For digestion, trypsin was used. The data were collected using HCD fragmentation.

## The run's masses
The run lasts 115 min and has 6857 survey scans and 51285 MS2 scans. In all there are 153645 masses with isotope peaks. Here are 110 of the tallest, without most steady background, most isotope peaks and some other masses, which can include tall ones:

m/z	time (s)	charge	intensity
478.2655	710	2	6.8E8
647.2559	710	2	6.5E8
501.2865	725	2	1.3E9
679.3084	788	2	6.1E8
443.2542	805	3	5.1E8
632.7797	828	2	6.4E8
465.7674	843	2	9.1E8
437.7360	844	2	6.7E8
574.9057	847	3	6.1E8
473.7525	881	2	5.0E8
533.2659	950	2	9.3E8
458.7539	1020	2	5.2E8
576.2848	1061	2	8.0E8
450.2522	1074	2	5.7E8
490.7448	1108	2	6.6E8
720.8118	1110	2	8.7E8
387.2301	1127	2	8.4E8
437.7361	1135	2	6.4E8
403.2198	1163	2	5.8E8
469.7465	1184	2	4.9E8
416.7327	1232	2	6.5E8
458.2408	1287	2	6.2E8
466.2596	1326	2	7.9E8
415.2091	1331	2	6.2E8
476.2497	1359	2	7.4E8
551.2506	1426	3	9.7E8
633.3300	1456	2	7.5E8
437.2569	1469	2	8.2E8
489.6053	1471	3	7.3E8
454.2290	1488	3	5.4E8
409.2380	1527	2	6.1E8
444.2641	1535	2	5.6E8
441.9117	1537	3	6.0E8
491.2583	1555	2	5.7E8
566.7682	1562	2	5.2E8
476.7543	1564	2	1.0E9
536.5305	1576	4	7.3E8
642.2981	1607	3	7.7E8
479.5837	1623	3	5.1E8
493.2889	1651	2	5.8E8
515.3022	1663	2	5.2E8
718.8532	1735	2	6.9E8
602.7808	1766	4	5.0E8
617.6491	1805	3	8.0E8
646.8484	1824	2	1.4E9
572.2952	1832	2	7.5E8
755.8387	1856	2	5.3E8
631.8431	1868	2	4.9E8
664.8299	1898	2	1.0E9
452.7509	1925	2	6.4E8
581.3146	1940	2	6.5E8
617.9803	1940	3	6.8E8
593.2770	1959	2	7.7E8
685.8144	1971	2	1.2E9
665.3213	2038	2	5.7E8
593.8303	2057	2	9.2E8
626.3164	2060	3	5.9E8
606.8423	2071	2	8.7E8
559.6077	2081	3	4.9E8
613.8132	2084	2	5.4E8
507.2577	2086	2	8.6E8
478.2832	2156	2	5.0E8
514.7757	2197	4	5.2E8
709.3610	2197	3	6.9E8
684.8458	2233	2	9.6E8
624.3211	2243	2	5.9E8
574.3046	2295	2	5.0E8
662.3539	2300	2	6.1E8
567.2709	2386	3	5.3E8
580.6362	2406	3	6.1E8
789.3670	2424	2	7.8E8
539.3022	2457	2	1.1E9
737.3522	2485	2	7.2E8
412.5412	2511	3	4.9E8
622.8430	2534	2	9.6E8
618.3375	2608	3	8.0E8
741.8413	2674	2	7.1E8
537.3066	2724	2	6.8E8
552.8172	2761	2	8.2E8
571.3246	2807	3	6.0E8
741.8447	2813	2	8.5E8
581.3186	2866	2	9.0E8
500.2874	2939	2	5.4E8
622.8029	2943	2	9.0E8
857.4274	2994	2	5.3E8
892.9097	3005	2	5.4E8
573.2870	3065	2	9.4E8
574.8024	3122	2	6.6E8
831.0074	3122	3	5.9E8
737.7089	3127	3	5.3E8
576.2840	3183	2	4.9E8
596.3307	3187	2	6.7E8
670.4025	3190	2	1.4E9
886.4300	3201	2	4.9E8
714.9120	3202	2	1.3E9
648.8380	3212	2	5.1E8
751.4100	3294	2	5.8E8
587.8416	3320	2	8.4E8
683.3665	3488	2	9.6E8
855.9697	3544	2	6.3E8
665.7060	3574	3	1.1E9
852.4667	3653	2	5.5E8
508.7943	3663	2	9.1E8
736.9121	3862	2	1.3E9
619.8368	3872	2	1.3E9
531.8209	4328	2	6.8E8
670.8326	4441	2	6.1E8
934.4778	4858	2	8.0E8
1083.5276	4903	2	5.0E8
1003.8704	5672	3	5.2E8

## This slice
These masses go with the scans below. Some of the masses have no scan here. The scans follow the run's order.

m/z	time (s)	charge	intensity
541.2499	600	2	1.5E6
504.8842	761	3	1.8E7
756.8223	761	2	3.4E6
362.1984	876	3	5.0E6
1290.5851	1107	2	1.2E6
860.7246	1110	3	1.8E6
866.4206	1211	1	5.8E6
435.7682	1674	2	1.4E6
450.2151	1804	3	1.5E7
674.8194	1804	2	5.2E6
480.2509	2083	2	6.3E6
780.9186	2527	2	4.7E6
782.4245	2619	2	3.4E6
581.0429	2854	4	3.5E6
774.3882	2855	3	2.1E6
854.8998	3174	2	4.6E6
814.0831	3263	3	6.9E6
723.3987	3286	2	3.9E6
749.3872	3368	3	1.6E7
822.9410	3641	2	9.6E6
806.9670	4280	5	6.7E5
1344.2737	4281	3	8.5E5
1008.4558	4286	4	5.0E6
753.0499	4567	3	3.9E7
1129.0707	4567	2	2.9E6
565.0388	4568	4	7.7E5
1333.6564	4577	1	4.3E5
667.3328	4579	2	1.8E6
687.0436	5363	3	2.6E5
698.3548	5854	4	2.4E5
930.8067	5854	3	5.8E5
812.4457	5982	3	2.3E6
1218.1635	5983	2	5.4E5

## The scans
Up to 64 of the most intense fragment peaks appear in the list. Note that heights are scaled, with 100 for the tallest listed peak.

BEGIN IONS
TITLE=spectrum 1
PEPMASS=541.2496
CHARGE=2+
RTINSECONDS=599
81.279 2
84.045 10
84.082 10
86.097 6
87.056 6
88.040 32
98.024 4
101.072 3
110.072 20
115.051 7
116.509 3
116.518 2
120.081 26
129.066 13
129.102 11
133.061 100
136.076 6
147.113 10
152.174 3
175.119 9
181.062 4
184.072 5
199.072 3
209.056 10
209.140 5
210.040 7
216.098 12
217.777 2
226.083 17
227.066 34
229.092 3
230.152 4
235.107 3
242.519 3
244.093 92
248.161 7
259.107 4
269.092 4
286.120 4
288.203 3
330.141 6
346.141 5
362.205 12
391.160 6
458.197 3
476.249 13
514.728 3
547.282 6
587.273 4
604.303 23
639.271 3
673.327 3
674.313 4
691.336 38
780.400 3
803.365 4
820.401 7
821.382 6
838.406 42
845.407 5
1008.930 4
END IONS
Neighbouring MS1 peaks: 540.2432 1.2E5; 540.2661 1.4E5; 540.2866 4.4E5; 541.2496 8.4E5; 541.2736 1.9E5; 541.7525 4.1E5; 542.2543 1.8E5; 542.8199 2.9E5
Peaks accounted for: 84.045 immonium Q-NH3 | 84.082 immonium K-NH3 | 87.056 immonium N | 88.040 a1 | 101.072 immonium Q | 120.081 immonium F | 129.066 internal GA | 129.102 y1-H2O | 147.113 y1 | 216.098 a2 | 226.083 b2-H2O | 227.066 b2-NH3 | 229.092 internal NN | 230.152 y2-H2O | 235.107 internal FS | 244.093 b2 | 248.161 y2 | 330.141 internal NNT | 362.205 y3 | 391.160 b3 | 476.249 y4 | 547.282 y5 | 587.273 y6-NH3 | 604.303 y6 | 673.327 y7-H2O | 674.313 y7-NH3 | 691.336 y7 | 820.401 y8-H2O | 821.382 y8-NH3 | 838.406 y8
Assignment: DQFSGANNTK, 0.99

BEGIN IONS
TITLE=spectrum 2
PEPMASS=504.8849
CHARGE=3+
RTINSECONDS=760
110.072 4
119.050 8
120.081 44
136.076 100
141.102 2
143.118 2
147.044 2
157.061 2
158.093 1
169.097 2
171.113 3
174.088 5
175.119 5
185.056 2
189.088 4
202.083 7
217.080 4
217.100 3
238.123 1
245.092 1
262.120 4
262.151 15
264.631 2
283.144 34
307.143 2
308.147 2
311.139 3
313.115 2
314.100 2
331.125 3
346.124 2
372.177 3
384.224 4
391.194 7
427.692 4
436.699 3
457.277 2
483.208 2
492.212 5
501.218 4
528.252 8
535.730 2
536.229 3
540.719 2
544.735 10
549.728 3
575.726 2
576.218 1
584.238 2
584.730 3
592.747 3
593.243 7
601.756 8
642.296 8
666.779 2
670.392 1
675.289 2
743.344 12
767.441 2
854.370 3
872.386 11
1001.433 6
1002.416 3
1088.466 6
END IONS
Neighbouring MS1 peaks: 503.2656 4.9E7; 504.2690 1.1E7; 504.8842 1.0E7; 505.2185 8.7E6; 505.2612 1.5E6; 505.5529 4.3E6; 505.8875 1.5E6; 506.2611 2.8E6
Peaks accounted for: 110.072 immonium H | 120.081 immonium F | 136.076 immonium Y | 158.093 y1-NH3 | 174.088 internal NS-CO | 175.119 y1 | 202.083 internal NS | 262.120 internal FN | 262.151 y2 | 264.631 y4++ | 283.144 a2 | 311.139 b2 | 313.115 internal NSE-H2O | 331.125 internal NSE | 346.124 internal SEE | 372.177 y6++ | 391.194 y3 | 427.692 y7-H2O++ | 436.699 y7++ | 492.212 y8-H2O++ | 501.218 y8++ | 528.252 y4 | 535.730 y9-H2O++ | 544.735 y9++ | 592.747 y10-H2O++ | 593.243 y10-NH3++ | 601.756 y10++ | 642.296 y5 | 666.779 y11-NH3++ | 675.289 y11++ | 743.344 y6 | 854.370 y7-H2O | 872.386 y7 | 1001.433 y8 | 1088.466 y9
Assignment: YFNSEETNHESR, 0.99

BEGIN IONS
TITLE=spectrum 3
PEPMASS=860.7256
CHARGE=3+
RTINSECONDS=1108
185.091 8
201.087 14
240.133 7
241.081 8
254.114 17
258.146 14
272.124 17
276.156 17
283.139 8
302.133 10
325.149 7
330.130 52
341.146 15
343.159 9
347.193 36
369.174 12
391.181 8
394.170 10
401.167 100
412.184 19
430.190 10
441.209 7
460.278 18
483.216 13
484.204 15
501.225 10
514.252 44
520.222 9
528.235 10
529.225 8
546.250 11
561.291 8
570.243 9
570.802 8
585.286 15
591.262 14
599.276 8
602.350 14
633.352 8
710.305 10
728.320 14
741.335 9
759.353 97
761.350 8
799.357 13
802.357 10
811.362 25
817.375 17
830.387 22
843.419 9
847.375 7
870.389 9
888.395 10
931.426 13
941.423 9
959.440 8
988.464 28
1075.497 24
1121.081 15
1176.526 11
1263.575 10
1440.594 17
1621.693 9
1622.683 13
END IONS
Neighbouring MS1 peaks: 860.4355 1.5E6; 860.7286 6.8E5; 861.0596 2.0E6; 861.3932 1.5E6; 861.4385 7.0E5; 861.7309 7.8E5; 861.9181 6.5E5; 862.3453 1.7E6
Peaks accounted for: 185.091 internal PS | 201.087 b2 | 240.133 internal AAP | 254.114 b3-H2O | 258.146 y2-H2O | 272.124 b3 | 276.156 y2 | 325.149 b4-H2O | 343.159 b4 | 369.174 internal PAAE | 391.181 y3 | 412.184 b5-H2O | 430.190 b5 | 483.216 b6-H2O | 484.204 internal PAAED | 501.225 b6 | 520.222 y4 | 570.243 b7-H2O | 591.262 y5 | 710.305 y15-H2O++ | 728.320 b9-H2O | 741.335 y7-H2O | 759.353 y7 | 799.357 b10-H2O | 802.357 y17-H2O++ | 811.362 y17++ | 817.375 b10 | 830.387 y8 | 870.389 b11-H2O | 888.395 b11 | 931.426 y9 | 941.423 b12-H2O | 959.440 b12 | 988.464 y10 | 1075.497 y11 | 1176.526 y12 | 1263.575 y13 | 1621.693 y17 | 1622.683 y17 M+1
Assignment: EAAASASSAAAAPSSSSTSGTAPAAEDEK, 0.99

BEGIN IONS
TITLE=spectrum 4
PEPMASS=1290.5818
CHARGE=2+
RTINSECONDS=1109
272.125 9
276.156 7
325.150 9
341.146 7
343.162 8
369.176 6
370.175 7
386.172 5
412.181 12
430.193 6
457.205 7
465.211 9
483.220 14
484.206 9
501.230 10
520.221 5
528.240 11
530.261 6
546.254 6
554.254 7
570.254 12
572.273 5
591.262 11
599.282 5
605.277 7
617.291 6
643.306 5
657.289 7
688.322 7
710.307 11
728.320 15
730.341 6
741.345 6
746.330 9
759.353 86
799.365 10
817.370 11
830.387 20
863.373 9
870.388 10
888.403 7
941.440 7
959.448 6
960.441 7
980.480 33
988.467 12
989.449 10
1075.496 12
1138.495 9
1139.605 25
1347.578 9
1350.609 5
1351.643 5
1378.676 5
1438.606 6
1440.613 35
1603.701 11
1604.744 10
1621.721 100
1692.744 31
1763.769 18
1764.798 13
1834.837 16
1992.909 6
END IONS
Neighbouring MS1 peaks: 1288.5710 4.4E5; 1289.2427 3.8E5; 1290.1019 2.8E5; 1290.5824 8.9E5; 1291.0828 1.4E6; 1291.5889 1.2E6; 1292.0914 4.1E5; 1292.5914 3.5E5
Same neutral mass as scan 3, at another charge and at about the same time. The peaks in common include scan 3's y2, y4, y5, y7, y8, y10, y11 and y17.
Peaks accounted for: 272.125 b3 | 276.156 y2 | 325.150 b4-H2O | 343.162 b4 | 369.176 internal PAAE | 412.181 b5-H2O | 430.193 b5 | 483.220 b6-H2O | 484.206 internal PAAED | 501.230 b6 | 520.221 y4 | 570.254 b7-H2O | 591.262 y5 | 657.289 b8-H2O | 710.307 y15-H2O++ | 728.320 b9-H2O | 741.345 y7-H2O | 746.330 b9 | 759.353 y7 | 799.365 b10-H2O | 817.370 b10 | 830.387 y8 | 870.388 b11-H2O | 888.403 b11 | 941.440 b12-H2O | 959.448 b12 | 988.467 y10 | 1075.496 y11 | 1350.609 y14 | 1603.701 y17-H2O | 1621.721 y17 | 1692.744 y18 | 1763.769 y19 | 1834.837 y20 | 1992.909 y22
Assignment: EAAASASSAAAAPSSSSTSGTAPAAEDEK, 0.99

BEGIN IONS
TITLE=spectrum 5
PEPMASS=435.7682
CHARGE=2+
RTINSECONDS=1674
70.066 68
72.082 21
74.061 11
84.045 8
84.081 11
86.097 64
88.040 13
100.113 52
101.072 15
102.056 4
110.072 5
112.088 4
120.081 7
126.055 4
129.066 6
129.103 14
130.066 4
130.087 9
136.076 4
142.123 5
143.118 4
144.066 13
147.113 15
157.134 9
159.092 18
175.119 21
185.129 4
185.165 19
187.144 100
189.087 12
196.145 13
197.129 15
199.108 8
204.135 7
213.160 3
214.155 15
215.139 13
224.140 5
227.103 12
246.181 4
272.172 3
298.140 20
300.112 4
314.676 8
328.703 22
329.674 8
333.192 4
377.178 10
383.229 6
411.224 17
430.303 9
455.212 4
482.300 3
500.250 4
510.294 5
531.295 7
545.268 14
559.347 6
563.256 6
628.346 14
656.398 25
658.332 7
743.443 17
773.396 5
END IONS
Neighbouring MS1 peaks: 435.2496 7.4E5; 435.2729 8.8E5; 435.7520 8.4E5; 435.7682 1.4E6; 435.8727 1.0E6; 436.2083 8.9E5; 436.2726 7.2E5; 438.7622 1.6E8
Peaks accounted for: 70.066 immonium P | 72.082 immonium V | 74.061 a1 | 84.045 immonium E-H2O | 84.081 immonium K-NH3 | 86.097 immonium L/I | 102.056 immonium E | 129.103 y1-H2O | 130.087 y1-NH3 | 147.113 y1 | 157.134 internal AL-CO | 185.129 internal AL | 185.165 internal LV-CO | 187.144 a2 | 197.129 b2-H2O | 199.108 internal PE-CO | 213.160 internal LV | 215.139 b2 | 227.103 internal PE | 246.181 y2 | 298.140 internal PEA | 328.703 y6++ | 411.224 internal IPEA | 430.303 y4 | 510.294 internal PEALV | 559.347 y5 | 656.398 y6
Assignment: TIPEALVK, 0.99

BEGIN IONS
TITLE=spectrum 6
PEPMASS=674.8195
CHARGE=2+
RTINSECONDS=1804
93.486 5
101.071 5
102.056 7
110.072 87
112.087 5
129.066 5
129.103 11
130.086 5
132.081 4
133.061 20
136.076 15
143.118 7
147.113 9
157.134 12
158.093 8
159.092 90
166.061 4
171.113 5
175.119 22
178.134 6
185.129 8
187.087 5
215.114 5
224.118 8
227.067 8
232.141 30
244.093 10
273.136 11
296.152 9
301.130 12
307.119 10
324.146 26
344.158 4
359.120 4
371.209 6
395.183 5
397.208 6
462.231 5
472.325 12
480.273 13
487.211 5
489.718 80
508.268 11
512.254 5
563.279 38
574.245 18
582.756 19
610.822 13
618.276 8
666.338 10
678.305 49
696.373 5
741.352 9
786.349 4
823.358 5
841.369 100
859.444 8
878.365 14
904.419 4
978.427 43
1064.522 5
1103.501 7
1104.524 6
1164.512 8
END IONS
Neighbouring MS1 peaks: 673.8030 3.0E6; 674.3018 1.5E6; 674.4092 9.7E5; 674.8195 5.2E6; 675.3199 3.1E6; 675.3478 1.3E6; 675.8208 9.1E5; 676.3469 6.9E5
Peaks accounted for: 102.056 immonium E | 110.072 immonium H | 112.087 immonium R-NH3 | 136.076 immonium Y | 157.134 a2 | 158.093 y1-NH3 | 159.092 immonium W | 175.119 y1 | 185.129 b2 | 215.114 y2-NH3 | 232.141 y2 | 273.136 y5-H2O++ | 296.152 internal WH-CO | 301.130 internal HY | 324.146 internal WH | 344.158 y3-NH3 | 371.209 b3 | 395.183 internal AWH | 462.231 y4 | 480.273 a4 | 487.211 internal WHY | 489.718 y8++ | 508.268 b4 | 563.279 y5 | 574.245 y9-NH3++ | 582.756 y9++ | 618.276 y10++ | 678.305 y6 | 823.358 y7-H2O | 841.369 y7 | 978.427 y8 | 1164.512 y9
Assignment: LAWHYDTTEGR, 0.99

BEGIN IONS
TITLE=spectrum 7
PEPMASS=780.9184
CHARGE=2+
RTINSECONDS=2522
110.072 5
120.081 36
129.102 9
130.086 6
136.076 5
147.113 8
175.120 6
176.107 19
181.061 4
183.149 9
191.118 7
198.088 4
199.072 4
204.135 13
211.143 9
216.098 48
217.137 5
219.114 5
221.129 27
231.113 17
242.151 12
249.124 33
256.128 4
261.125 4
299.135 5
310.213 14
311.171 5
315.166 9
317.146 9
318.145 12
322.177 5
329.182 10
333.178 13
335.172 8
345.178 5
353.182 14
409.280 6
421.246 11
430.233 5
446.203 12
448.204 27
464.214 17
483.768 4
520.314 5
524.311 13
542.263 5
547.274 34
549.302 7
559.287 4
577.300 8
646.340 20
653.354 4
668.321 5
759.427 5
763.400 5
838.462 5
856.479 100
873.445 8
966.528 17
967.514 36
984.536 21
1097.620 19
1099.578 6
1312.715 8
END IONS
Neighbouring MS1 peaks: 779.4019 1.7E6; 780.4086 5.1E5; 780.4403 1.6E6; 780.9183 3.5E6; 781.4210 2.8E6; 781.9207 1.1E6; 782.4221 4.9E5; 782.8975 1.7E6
Peaks accounted for: 120.081 immonium F | 129.102 y1-H2O | 130.086 y1-NH3 | 147.113 y1 | 183.149 internal PI-CO | 198.088 internal SQ-H2O | 204.135 y2 | 211.143 internal PI | 216.098 internal SQ | 221.129 a2 | 231.113 b2-H2O | 242.151 internal QI | 249.124 b2 | 299.135 internal TSQ-H2O | 310.213 internal PIV | 311.171 internal SQI-H2O | 315.166 y3-H2O | 317.146 internal TSQ | 318.145 b3-H2O | 329.182 internal SQI | 333.178 y3 | 409.280 internal PIVV | 430.233 internal TSQI | 446.203 b4-H2O | 448.204 y4 | 464.214 b4 | 483.768 y9-H2O++ | 524.311 internal PIVVD | 547.274 y5 | 549.302 a5 | 559.287 b5-H2O | 577.300 b5 | 646.340 y6 | 653.354 internal PIVVDE | 759.427 y7 | 838.462 y8-H2O | 856.479 y8 | 966.528 y9-H2O | 967.514 y9-NH3 | 984.536 y9 | 1097.620 y10 | 1312.715 y12
Assignment: FTSQIQPIVVDEGK, 0.99

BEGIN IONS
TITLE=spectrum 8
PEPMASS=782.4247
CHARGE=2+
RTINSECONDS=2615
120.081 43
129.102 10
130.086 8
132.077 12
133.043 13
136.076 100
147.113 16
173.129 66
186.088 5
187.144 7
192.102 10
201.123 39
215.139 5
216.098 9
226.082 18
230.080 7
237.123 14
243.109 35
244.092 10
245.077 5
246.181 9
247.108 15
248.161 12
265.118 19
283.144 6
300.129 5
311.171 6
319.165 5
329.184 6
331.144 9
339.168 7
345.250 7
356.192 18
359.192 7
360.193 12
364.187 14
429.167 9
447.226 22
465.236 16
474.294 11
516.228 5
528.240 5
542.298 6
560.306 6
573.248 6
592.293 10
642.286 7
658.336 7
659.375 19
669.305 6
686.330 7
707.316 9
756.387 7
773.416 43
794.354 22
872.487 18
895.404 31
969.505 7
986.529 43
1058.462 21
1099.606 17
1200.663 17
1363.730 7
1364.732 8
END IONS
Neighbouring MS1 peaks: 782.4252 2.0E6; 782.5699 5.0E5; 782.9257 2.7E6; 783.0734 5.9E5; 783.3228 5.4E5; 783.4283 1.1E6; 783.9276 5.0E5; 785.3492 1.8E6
Peaks accounted for: 129.102 y1-H2O | 130.086 y1-NH3 | 136.076 immonium Y | 147.113 y1 | 173.129 a2 | 186.088 internal GQ | 187.144 internal TL-CO | 201.123 b2 | 215.139 internal TL | 237.123 internal YT-CO | 246.181 y2 | 247.108 internal YT-H2O | 265.118 internal YT | 300.129 internal NGQ | 311.171 internal TLN-H2O | 329.184 internal TLN | 345.250 y3 | 364.187 b3 | 447.226 b4-H2O | 465.236 b4 | 474.294 y4 | 560.306 b5-H2O | 659.375 y6 | 756.387 y7-NH3 | 773.416 y7 | 872.487 y8 | 969.505 y9-NH3 | 986.529 y9 | 1099.606 y10 | 1200.663 y11 | 1363.730 y12 | 1364.732 y12 M+1
Assignment: SIYTLNVNGQEVVK, 0.99

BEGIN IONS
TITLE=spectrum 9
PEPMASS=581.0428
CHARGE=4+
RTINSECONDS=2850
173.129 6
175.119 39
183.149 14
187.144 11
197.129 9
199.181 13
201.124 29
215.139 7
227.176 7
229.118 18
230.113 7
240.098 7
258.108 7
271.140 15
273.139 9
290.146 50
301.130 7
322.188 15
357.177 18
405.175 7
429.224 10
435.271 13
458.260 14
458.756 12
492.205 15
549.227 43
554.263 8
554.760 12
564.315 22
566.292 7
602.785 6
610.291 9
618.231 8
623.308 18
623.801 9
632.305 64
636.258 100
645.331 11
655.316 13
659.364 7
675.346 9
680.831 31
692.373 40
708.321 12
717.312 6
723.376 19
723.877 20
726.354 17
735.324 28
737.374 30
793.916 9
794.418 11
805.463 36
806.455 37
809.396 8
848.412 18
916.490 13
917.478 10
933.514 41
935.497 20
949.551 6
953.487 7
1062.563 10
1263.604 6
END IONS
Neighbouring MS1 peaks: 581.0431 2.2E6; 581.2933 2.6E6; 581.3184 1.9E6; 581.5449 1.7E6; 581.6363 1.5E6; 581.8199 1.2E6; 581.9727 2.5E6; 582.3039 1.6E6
Peaks accounted for: 175.119 y1 | 199.181 internal IL-CO | 227.176 internal IL | 271.140 b3 | 290.146 y2 | 301.130 internal NW | 405.175 y3 | 492.205 y4 | 549.227 y5 | 632.305 b11++ | 636.258 y6 | 680.831 b12++ | 717.312 y7-H2O | 735.324 y7 | 737.374 b13++ | 793.916 b14++ | 794.418 b14++ M+1 | 848.412 y8 | 1263.604 b11
Assignment: GVNWVAFHHTNPILVSGSDDR, 0.99
Further peaks fit a co-eluting peptide: VEQLQEIFR [z=2] - 229.118 b2 | 322.188 y2 | 357.177 b3 | 435.271 y3 | 564.315 y4 | 692.373 y5 | 933.514 y7 | 1062.563 y8

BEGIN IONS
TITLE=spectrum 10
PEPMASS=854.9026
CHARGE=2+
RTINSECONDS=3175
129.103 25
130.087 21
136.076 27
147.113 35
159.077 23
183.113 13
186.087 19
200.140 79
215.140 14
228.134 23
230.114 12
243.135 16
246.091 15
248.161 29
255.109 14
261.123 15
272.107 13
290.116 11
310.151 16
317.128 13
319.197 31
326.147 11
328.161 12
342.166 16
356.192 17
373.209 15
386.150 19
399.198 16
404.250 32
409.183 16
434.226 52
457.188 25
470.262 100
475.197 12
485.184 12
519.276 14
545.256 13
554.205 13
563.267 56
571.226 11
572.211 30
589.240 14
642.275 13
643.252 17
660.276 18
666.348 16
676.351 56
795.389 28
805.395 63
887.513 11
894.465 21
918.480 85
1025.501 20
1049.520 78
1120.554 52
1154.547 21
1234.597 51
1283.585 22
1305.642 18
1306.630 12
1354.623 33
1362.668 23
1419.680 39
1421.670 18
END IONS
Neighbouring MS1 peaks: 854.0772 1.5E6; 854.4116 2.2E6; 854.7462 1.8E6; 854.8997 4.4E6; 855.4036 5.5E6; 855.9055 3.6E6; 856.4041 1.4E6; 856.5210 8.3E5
Peaks accounted for: 129.103 y1-H2O | 130.087 y1-NH3 | 147.113 y1 | 159.077 b2 | 186.087 internal AN | 215.140 internal LE-CO | 243.135 internal LE | 246.091 internal GMG | 248.161 y2 | 272.107 b3-H2O | 290.116 b3 | 317.128 internal NAM | 319.197 y3 | 386.150 b5-H2O | 434.226 y4 | 457.188 b6-H2O | 475.197 b6 | 545.256 y5-H2O | 563.267 y5 | 571.226 b7-H2O | 572.211 b7-NH3 | 589.240 b7 | 643.252 b8-NH3 | 660.276 b8 | 676.351 y6 | 805.395 y7 | 918.480 y8 | 1049.520 y9 | 1120.554 y10 | 1234.597 y11 | 1305.642 y12 | 1362.668 y13 | 1419.680 y14
Assignment: TGMGGANAMLEIEDATK, 0.99
Further peaks fit a co-eluting peptide: NIQAEEMVEFDSGIK [z=2] - 228.134 b2 | 356.192 b3 | 404.250 y4 | 519.276 y5 | 666.348 y6 | 795.389 y7 | 1025.501 y9 | 1154.547 y10 | 1283.585 y11 | 1354.623 y12

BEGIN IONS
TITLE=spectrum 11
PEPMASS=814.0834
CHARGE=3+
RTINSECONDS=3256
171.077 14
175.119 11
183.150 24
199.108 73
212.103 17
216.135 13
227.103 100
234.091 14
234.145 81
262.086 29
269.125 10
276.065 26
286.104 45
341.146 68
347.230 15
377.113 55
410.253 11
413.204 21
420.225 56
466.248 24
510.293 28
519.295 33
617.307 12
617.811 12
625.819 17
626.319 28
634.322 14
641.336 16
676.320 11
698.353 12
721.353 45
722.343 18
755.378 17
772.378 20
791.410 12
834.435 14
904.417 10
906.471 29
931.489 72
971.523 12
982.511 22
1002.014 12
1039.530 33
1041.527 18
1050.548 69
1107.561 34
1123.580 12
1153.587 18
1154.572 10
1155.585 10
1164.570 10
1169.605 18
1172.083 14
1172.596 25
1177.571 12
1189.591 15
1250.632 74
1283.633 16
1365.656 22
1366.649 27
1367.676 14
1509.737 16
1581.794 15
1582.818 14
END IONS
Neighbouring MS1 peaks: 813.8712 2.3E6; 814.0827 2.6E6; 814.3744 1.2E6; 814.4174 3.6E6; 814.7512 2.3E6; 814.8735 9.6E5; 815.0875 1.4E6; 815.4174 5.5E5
Peaks accounted for: 199.108 a2 | 212.103 internal NP | 216.135 y2-H2O | 227.103 b2 | 234.145 y2 | 269.125 internal NPG | 341.146 b3 | 410.253 internal PGVR | 413.204 internal PISD | 420.225 y3 | 466.248 y8++ | 519.295 y4 | 617.811 b11-NH3++ | 626.319 b11++ | 634.322 y5 | 698.353 b13++ | 721.353 y6 | 755.378 b14++ | 834.435 y7 | 931.489 y8 | 1002.014 y18++ | 1041.527 y19-H2O++ | 1050.548 y19++ | 1107.561 y20++ | 1123.580 b10 | 1172.083 y21++ | 1189.591 y11 | 1509.737 b14
Assignment: PENPGVRPLYQGSNPISDVWSK, 0.99

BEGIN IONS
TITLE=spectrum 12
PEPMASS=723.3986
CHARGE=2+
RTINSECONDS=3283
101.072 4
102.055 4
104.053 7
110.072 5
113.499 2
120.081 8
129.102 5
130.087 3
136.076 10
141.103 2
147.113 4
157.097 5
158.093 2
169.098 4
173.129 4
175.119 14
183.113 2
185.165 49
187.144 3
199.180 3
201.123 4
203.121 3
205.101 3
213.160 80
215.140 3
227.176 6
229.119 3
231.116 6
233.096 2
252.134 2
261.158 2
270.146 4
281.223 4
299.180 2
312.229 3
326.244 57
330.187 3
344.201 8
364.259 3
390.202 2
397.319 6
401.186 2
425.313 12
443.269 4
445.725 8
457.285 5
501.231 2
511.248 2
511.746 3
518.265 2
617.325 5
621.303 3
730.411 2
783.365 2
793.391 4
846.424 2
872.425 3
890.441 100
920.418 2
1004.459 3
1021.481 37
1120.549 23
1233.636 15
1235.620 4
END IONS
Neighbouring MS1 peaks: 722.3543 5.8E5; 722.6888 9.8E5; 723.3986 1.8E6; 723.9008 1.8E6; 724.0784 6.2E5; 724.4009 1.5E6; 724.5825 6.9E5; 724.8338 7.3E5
Peaks accounted for: 102.055 immonium E | 104.053 immonium M | 141.103 internal PA-CO | 158.093 y1-NH3 | 169.098 internal PA | 175.119 y1 | 185.165 a2 | 199.180 internal IL-CO | 201.123 internal VE-CO | 203.121 internal VM-CO | 205.101 internal TM-CO | 213.160 b2 | 227.176 internal IL | 229.119 internal VE | 231.116 internal VM | 233.096 internal TM | 252.134 internal PAT-H2O | 270.146 internal PAT | 326.244 b3 | 344.201 internal LVM | 397.319 a4 | 401.186 internal MPAT | 425.313 b4 | 445.725 y8++ | 457.285 internal ILVM | 511.248 y9++ | 617.325 y11++ | 621.303 y5 | 793.391 y7 | 872.425 y8-H2O | 890.441 y8 | 1004.459 y9-NH3 | 1021.481 y9 | 1120.549 y10 | 1233.636 y11
Assignment: VILVMPATMSVER, 0.99

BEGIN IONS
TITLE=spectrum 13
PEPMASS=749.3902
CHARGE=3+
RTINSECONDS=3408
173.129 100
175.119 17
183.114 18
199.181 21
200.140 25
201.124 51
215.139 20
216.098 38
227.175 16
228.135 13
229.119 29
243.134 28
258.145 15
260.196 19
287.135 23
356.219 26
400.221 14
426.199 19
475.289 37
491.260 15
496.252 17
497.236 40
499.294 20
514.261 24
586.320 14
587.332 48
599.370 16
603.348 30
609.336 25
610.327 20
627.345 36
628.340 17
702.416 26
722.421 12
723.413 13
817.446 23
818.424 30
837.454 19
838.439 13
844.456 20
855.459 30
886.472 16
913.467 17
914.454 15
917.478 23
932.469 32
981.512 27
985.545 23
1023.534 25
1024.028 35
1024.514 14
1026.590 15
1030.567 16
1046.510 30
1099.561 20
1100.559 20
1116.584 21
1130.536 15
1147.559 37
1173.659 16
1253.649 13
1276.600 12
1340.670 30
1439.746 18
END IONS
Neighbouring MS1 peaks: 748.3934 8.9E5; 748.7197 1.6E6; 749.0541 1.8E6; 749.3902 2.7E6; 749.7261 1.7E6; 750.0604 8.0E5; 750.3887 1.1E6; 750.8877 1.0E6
Peaks accounted for: 173.129 a2 | 175.119 y1 | 183.114 b2-H2O | 201.124 b2 | 258.145 b3 | 886.472 y7 | 985.545 y8 | 1023.534 y18++ | 1024.028 y18++ M+1 | 1099.561 y9-NH3 | 1100.559 y9-NH3 M+1 | 1116.584 y9 | 1253.649 y10 | 1340.670 y11 | 1439.746 y12
Assignment: TVGYTTAIVSHMVLNNEIQR, 0.99
Further peaks fit a co-eluting peptide: QVSQALIDLETNDDVQSQLK [z=3] - 228.135 b2 | 260.196 y2 | 475.289 y4 | 514.261 b5 | 603.348 y5 | 627.345 b6 | 702.416 y6 | 817.446 y7 | 855.459 b8 | 932.469 y8 | 1046.510 y9 | 1147.559 y10 | 1276.600 y11

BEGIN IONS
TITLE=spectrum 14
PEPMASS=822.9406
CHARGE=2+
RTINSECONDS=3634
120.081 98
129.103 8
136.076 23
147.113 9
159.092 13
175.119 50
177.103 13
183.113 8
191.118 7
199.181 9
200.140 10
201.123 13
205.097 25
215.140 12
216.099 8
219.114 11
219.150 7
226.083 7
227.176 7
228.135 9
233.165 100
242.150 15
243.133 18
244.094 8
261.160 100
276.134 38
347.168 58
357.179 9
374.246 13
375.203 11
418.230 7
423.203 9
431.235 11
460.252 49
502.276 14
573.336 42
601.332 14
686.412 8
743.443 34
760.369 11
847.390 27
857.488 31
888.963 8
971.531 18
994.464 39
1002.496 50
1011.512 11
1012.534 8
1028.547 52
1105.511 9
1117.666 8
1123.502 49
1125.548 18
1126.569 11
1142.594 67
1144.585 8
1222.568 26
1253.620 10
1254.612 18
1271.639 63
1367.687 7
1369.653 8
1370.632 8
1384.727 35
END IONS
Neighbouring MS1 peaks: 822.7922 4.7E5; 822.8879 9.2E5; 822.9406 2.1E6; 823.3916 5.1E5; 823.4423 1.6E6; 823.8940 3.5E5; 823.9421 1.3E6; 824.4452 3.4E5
Peaks accounted for: 120.081 immonium F | 175.119 y1 | 199.181 internal LL-CO | 215.140 internal LE-CO | 216.099 internal EN-CO | 226.083 internal EN-H2O | 227.176 internal LL | 233.165 a2 | 243.133 internal LE | 244.094 internal EN | 261.160 b2 | 347.168 y3 | 357.179 internal LEN | 374.246 b3 | 460.252 y4 | 573.336 y5 | 743.443 y7 | 857.488 y8 | 971.531 y9 | 1028.547 y10 | 1142.594 y11 | 1253.620 y12-H2O | 1254.612 y12-NH3 | 1271.639 y12 | 1367.687 y13-NH3 | 1384.727 y13
Assignment: FLLENGNNGLLLGDR, 0.99
Further peaks fit a co-eluting peptide: GFAFVEFSEEAGAQR [z=2] - 205.097 b2 | 276.134 b3 | 423.203 b4 | 431.235 y4 | 502.276 y5 | 847.390 y8 | 994.464 y9 | 1123.502 y10 | 1222.568 y11

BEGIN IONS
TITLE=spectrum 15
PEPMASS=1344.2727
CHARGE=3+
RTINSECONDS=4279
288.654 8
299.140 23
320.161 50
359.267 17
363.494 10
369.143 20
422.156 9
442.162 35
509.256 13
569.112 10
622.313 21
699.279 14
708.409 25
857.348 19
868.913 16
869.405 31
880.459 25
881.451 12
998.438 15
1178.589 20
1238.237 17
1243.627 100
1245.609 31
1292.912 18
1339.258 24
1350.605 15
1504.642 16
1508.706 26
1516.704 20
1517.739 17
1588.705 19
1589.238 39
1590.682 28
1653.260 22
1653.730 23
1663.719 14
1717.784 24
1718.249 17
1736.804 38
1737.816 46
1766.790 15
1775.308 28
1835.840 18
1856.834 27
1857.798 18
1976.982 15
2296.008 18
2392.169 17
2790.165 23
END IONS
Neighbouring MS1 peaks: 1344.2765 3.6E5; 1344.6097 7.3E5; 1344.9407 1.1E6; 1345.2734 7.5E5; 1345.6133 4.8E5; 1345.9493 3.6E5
Peaks accounted for: 320.161 b3 | 359.267 y3 | 442.162 internal YYD | 509.256 y8++ | 622.313 y10++ | 699.279 internal PEHGDY | 708.409 y5 | 868.913 y15++ | 880.459 y7 | 1243.627 y10 | 1516.704 y13 | 1736.804 y15 | 1737.816 y15 M+1 | 1835.840 y16
Assignment: GVYYDEEC(+57.02)SSEELDHGVLLVGYGTDPEHGDYWIVK, 0.90

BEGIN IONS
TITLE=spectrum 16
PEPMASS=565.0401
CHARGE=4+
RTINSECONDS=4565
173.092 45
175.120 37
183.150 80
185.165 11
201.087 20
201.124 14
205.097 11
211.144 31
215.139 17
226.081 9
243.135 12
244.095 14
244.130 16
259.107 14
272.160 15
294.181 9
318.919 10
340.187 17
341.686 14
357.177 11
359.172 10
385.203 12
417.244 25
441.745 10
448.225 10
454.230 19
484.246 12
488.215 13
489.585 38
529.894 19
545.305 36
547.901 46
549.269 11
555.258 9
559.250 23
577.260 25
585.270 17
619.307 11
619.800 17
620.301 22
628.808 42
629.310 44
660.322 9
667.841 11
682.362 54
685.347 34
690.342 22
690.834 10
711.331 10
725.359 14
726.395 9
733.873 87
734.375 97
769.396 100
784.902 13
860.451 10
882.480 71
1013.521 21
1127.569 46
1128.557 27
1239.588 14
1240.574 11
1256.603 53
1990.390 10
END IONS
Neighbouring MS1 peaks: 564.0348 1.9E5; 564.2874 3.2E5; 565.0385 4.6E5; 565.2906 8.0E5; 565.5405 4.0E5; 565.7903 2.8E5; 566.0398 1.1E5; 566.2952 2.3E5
Peaks accounted for: 173.092 b2 | 175.120 y1 | 183.150 internal PI-CO | 201.087 internal AE | 201.124 internal LS | 205.097 internal FG | 211.144 internal PI | 215.139 internal LT | 226.081 internal EN-H2O | 243.135 internal IE | 244.095 internal EN | 244.130 b3 | 272.160 internal GLT | 340.187 internal PIE | 341.686 y5++ | 357.177 internal IEN | 359.172 internal NML | 385.203 y6++ | 417.244 y3 | 441.745 y7++ | 454.230 internal PIEN | 488.215 internal IENM | 489.585 y12+++ | 545.305 y4 | 549.269 a6 | 559.250 b6-H2O | 577.260 b6 | 585.270 internal PIENM | 619.800 y10-H2O++ | 620.301 y10-NH3++ | 628.808 y10++ | 629.310 y10++ M+1 | 682.362 y5 | 685.347 y11++ | 690.342 b7 | 725.359 y12-NH3++ | 733.873 y12++ | 734.375 y12++ M+1 | 769.396 y6 | 860.451 y15-H2O++ | 882.480 y7 | 1013.521 y8 | 1127.569 y9 | 1239.588 y10-NH3 | 1256.603 y10
Assignment: TAAEFGLTPIENMLSHQLER, 0.99

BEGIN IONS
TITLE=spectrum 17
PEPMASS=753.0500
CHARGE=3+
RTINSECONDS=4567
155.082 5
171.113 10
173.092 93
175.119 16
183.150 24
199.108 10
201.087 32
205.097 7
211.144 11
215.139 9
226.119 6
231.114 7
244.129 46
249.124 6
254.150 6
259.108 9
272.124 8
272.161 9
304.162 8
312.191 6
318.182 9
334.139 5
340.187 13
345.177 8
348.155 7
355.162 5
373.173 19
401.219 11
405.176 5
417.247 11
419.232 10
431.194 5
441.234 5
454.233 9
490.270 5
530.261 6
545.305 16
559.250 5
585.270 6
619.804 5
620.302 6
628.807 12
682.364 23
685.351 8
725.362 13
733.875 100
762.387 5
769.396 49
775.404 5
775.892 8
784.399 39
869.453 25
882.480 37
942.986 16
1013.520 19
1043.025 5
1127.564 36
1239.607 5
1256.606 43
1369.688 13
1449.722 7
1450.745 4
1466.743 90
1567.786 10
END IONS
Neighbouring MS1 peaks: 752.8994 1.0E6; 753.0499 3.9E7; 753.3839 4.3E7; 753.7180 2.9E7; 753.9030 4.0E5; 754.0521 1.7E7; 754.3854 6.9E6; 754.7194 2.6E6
The same neutral mass as scan 16, at another charge and at about the same time. The peaks in common include scan 16's y6, y7, y8, y9, y10, y10++, y11++ and y12++.
Peaks accounted for: 155.082 b2-H2O | 171.113 internal GL | 173.092 b2 | 175.119 y1 | 183.150 internal PI-CO | 199.108 internal TP | 201.087 internal AE | 205.097 internal FG | 211.144 internal PI | 215.139 internal LT | 226.119 b3-H2O | 244.129 b3 | 254.150 internal GLT-H2O | 272.124 internal AAE | 272.161 internal GLT | 304.162 y2 | 312.191 internal LTP | 318.182 internal FGL | 334.139 internal EFG | 340.187 internal PIE | 345.177 a4 | 348.155 internal AEF | 355.162 b4-H2O | 373.173 b4 | 405.176 internal AEFG | 417.247 y3 | 419.232 internal FGLT | 441.234 internal TPIE | 454.233 internal PIEN | 545.305 y4 | 559.250 b6-H2O | 585.270 internal PIENM | 619.804 y10-H2O++ | 620.302 y10-H2O++ M+1 | 628.807 y10++ | 682.364 y5 | 685.351 y11++ | 725.362 y12-NH3++ | 733.875 y12++ | 769.396 y6 | 775.892 y13-NH3++ | 784.399 y13++ | 869.453 y15++ | 882.480 y7 | 942.986 y16++ | 1013.520 y8 | 1043.025 y18++ | 1127.564 y9 | 1256.606 y10 | 1369.688 y11 | 1449.722 y12-NH3 | 1466.743 y12 | 1567.786 y13
Assignment: TAAEFGLTPIENMLSHQLER, 0.99

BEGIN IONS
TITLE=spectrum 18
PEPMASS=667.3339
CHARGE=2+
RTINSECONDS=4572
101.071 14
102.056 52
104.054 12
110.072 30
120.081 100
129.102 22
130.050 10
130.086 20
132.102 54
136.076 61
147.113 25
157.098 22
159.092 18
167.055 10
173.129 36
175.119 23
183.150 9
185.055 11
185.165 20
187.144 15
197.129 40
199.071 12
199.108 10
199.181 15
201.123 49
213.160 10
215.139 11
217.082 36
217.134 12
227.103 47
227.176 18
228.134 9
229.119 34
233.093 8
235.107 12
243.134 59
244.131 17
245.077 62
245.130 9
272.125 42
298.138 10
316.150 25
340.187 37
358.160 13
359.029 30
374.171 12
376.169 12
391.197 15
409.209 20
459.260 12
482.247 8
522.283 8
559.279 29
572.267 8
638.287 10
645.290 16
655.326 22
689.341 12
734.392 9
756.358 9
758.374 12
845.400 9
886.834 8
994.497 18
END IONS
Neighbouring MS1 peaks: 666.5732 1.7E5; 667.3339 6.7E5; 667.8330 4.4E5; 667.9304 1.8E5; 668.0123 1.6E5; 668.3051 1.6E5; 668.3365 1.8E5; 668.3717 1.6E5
Peaks accounted for: 102.056 immonium E | 120.081 immonium F | 129.102 a2 | 132.102 y1 | 157.098 b2 | 243.134 y2-H2O | 244.131 a3 | 272.125 b3 | 298.138 internal SID-H2O | 316.150 internal SID | 340.187 internal PEL | 358.160 y3-H2O | 374.171 internal FPE | 376.169 y3 | 645.290 b6 | 758.374 b7 | 845.400 b8
Assignment: VGDFPELSIDEI, 0.99

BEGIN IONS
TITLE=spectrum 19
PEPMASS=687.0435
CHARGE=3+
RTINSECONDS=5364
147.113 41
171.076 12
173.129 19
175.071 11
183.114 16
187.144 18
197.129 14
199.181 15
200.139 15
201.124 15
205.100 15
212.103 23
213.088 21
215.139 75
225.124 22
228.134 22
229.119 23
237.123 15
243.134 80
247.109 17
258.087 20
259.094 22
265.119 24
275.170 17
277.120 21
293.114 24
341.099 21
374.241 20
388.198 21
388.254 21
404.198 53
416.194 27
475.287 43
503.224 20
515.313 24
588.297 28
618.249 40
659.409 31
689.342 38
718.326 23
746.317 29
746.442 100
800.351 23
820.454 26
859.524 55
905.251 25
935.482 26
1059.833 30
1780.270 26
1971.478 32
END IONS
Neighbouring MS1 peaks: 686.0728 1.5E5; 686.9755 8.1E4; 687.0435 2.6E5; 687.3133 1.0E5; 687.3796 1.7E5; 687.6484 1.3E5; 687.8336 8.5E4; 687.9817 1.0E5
Peaks accounted for: 147.113 y1 | 215.139 a2 | 225.124 b2-H2O | 243.134 b2 | 374.241 y3 | 416.194 internal PNGF | 475.287 y4 | 503.224 internal PNGFS | 618.249 internal PNGFSD | 659.409 y6 | 746.442 y7 | 859.524 y8
Assignment: ELVPNGFSDQLLSALTNLK, 0.90

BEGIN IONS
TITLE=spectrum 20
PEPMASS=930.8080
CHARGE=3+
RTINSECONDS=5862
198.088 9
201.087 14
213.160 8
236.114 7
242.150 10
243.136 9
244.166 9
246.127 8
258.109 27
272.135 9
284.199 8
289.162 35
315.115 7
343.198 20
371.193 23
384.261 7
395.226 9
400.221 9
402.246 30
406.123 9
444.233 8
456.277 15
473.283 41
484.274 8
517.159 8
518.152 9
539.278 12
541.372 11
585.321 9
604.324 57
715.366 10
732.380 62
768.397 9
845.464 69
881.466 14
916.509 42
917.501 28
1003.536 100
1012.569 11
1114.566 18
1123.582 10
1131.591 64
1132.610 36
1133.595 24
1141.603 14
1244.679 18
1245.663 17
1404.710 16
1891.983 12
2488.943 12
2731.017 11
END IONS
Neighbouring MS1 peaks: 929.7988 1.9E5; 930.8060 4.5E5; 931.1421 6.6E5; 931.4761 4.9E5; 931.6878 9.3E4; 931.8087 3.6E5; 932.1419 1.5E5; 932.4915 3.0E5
Peaks accounted for: 201.087 b2 | 213.160 internal VL | 242.150 internal LQ | 243.136 internal LE | 258.109 b3 | 272.135 y2-NH3 | 284.199 internal GLL | 289.162 y2 | 343.198 a4 | 371.193 b4 | 400.221 internal LQSA | 402.246 y3 | 406.123 internal MNC(+57.02) | 473.283 y4 | 484.274 b5 | 585.321 b6 | 604.324 y5 | 732.380 y6 | 845.464 y7 | 881.466 b9-H2O | 916.509 y8 | 1003.536 y9 | 1012.569 b10 | 1114.566 y10-NH3 | 1131.591 y10 | 1141.603 b11 | 1244.679 y11 | 1404.710 y12
Assignment: AEGLLTQSVLEMNC(+57.02)LQSALQMAINR, 0.99

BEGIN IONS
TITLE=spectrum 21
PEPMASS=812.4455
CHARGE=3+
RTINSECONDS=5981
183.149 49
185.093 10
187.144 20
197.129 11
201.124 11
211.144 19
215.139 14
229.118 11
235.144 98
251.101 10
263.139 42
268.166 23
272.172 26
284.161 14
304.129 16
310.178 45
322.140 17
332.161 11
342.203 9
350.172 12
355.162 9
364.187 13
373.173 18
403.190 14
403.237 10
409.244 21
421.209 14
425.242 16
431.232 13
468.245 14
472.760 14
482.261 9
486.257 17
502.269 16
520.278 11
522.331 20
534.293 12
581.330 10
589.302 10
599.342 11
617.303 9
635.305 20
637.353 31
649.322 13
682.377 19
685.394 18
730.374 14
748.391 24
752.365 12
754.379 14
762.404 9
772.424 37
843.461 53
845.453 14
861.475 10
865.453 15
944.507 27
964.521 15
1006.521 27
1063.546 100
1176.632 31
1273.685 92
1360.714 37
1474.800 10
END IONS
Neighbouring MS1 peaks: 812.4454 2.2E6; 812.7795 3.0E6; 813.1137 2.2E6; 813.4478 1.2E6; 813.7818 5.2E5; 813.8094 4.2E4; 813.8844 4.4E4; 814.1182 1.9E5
Peaks accounted for: 183.149 internal PL-CO | 185.093 internal SP | 187.144 internal LT-CO | 197.129 internal LT-H2O | 201.124 internal LS | 211.144 internal PL | 215.139 internal LT | 229.118 internal DL | 235.144 a2 | 251.101 internal YS | 263.139 b2 | 268.166 internal PLG | 304.129 internal YSA-H2O | 310.178 y2 | 322.140 internal YSA | 332.161 b3-H2O | 342.203 internal DLL | 350.172 b3 | 364.187 internal SYL | 373.173 internal SAVD | 409.244 y3 | 421.209 b4 | 431.232 internal PLGY | 502.269 b5-H2O | 520.278 b5 | 522.331 y4 | 589.302 internal PLGYAS | 635.305 b6 | 637.353 y11++ | 685.394 y5 | 730.374 b7-H2O | 748.391 b7 | 772.424 y6 | 843.461 y7 | 861.475 b8 | 944.507 b9-H2O | 1006.521 y8 | 1063.546 y9 | 1176.632 y10 | 1273.685 y11 | 1360.714 y12
Assignment: VYSAVDLLTLSPLGYASYLVYK, 0.99

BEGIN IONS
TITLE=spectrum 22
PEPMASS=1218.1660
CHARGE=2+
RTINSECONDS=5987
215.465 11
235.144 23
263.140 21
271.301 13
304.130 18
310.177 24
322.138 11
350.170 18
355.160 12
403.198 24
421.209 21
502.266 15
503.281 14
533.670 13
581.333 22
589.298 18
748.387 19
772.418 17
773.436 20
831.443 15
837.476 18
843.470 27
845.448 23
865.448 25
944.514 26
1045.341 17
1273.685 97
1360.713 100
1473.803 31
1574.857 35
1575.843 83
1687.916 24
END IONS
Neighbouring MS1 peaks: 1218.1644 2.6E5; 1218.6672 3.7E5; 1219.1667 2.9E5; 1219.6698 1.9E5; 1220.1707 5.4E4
The same neutral mass as scan 21, in a different charge state and at about the same time. Recurring here: that scan's b3, b4, b7, y2, y6, y7, y11 and y12.
Peaks accounted for: 235.144 a2 | 263.140 b2 | 304.130 internal YSA-H2O | 310.177 y2 | 322.138 internal YSA | 350.170 b3 | 403.198 b4-H2O | 421.209 b4 | 502.266 b5-H2O | 589.298 internal PLGYAS | 748.387 b7 | 772.418 y6 | 843.470 y7 | 944.514 b9-H2O | 1273.685 y11 | 1360.713 y12 | 1473.803 y13 | 1574.857 y14 | 1687.916 y15
Assignment: VYSAVDLLTLSPLGYASYLVYK, 0.99

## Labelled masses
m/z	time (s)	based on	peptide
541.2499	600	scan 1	DQFSGANNTK
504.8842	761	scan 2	YFNSEETNHESR
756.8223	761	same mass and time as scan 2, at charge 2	YFNSEETNHESR
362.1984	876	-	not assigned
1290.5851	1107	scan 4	EAAASASSAAAAPSSSSTSGTAPAAEDEK
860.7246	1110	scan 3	EAAASASSAAAAPSSSSTSGTAPAAEDEK
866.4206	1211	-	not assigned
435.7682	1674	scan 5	TIPEALVK
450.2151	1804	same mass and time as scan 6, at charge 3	LAWHYDTTEGR
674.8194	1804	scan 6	LAWHYDTTEGR
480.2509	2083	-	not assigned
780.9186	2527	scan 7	FTSQIQPIVVDEGK
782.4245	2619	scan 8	SIYTLNVNGQEVVK
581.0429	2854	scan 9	GVNWVAFHHTNPILVSGSDDR
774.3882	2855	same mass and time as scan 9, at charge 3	GVNWVAFHHTNPILVSGSDDR
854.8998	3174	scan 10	TGMGGANAMLEIEDATK
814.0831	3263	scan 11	PENPGVRPLYQGSNPISDVWSK
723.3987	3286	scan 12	VILVMPATMSVER
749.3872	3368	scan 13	TVGYTTAIVSHMVLNNEIQR
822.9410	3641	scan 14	FLLENGNNGLLLGDR
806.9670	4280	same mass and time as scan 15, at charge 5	GVYYDEEC(+57.02)SSEELDHGVLLVGYGTDPEHGDYWIVK
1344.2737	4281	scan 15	GVYYDEEC(+57.02)SSEELDHGVLLVGYGTDPEHGDYWIVK
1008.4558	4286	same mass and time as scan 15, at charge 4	GVYYDEEC(+57.02)SSEELDHGVLLVGYGTDPEHGDYWIVK
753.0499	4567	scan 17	TAAEFGLTPIENMLSHQLER
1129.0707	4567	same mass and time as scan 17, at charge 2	TAAEFGLTPIENMLSHQLER
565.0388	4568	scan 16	TAAEFGLTPIENMLSHQLER
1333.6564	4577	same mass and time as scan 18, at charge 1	VGDFPELSIDEI
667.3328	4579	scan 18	VGDFPELSIDEI
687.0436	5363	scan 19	ELVPNGFSDQLLSALTNLK
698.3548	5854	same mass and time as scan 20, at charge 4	AEGLLTQSVLEMNC(+57.02)LQSALQMAINR
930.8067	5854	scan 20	AEGLLTQSVLEMNC(+57.02)LQSALQMAINR
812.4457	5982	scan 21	VYSAVDLLTLSPLGYASYLVYK
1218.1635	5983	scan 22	VYSAVDLLTLSPLGYASYLVYK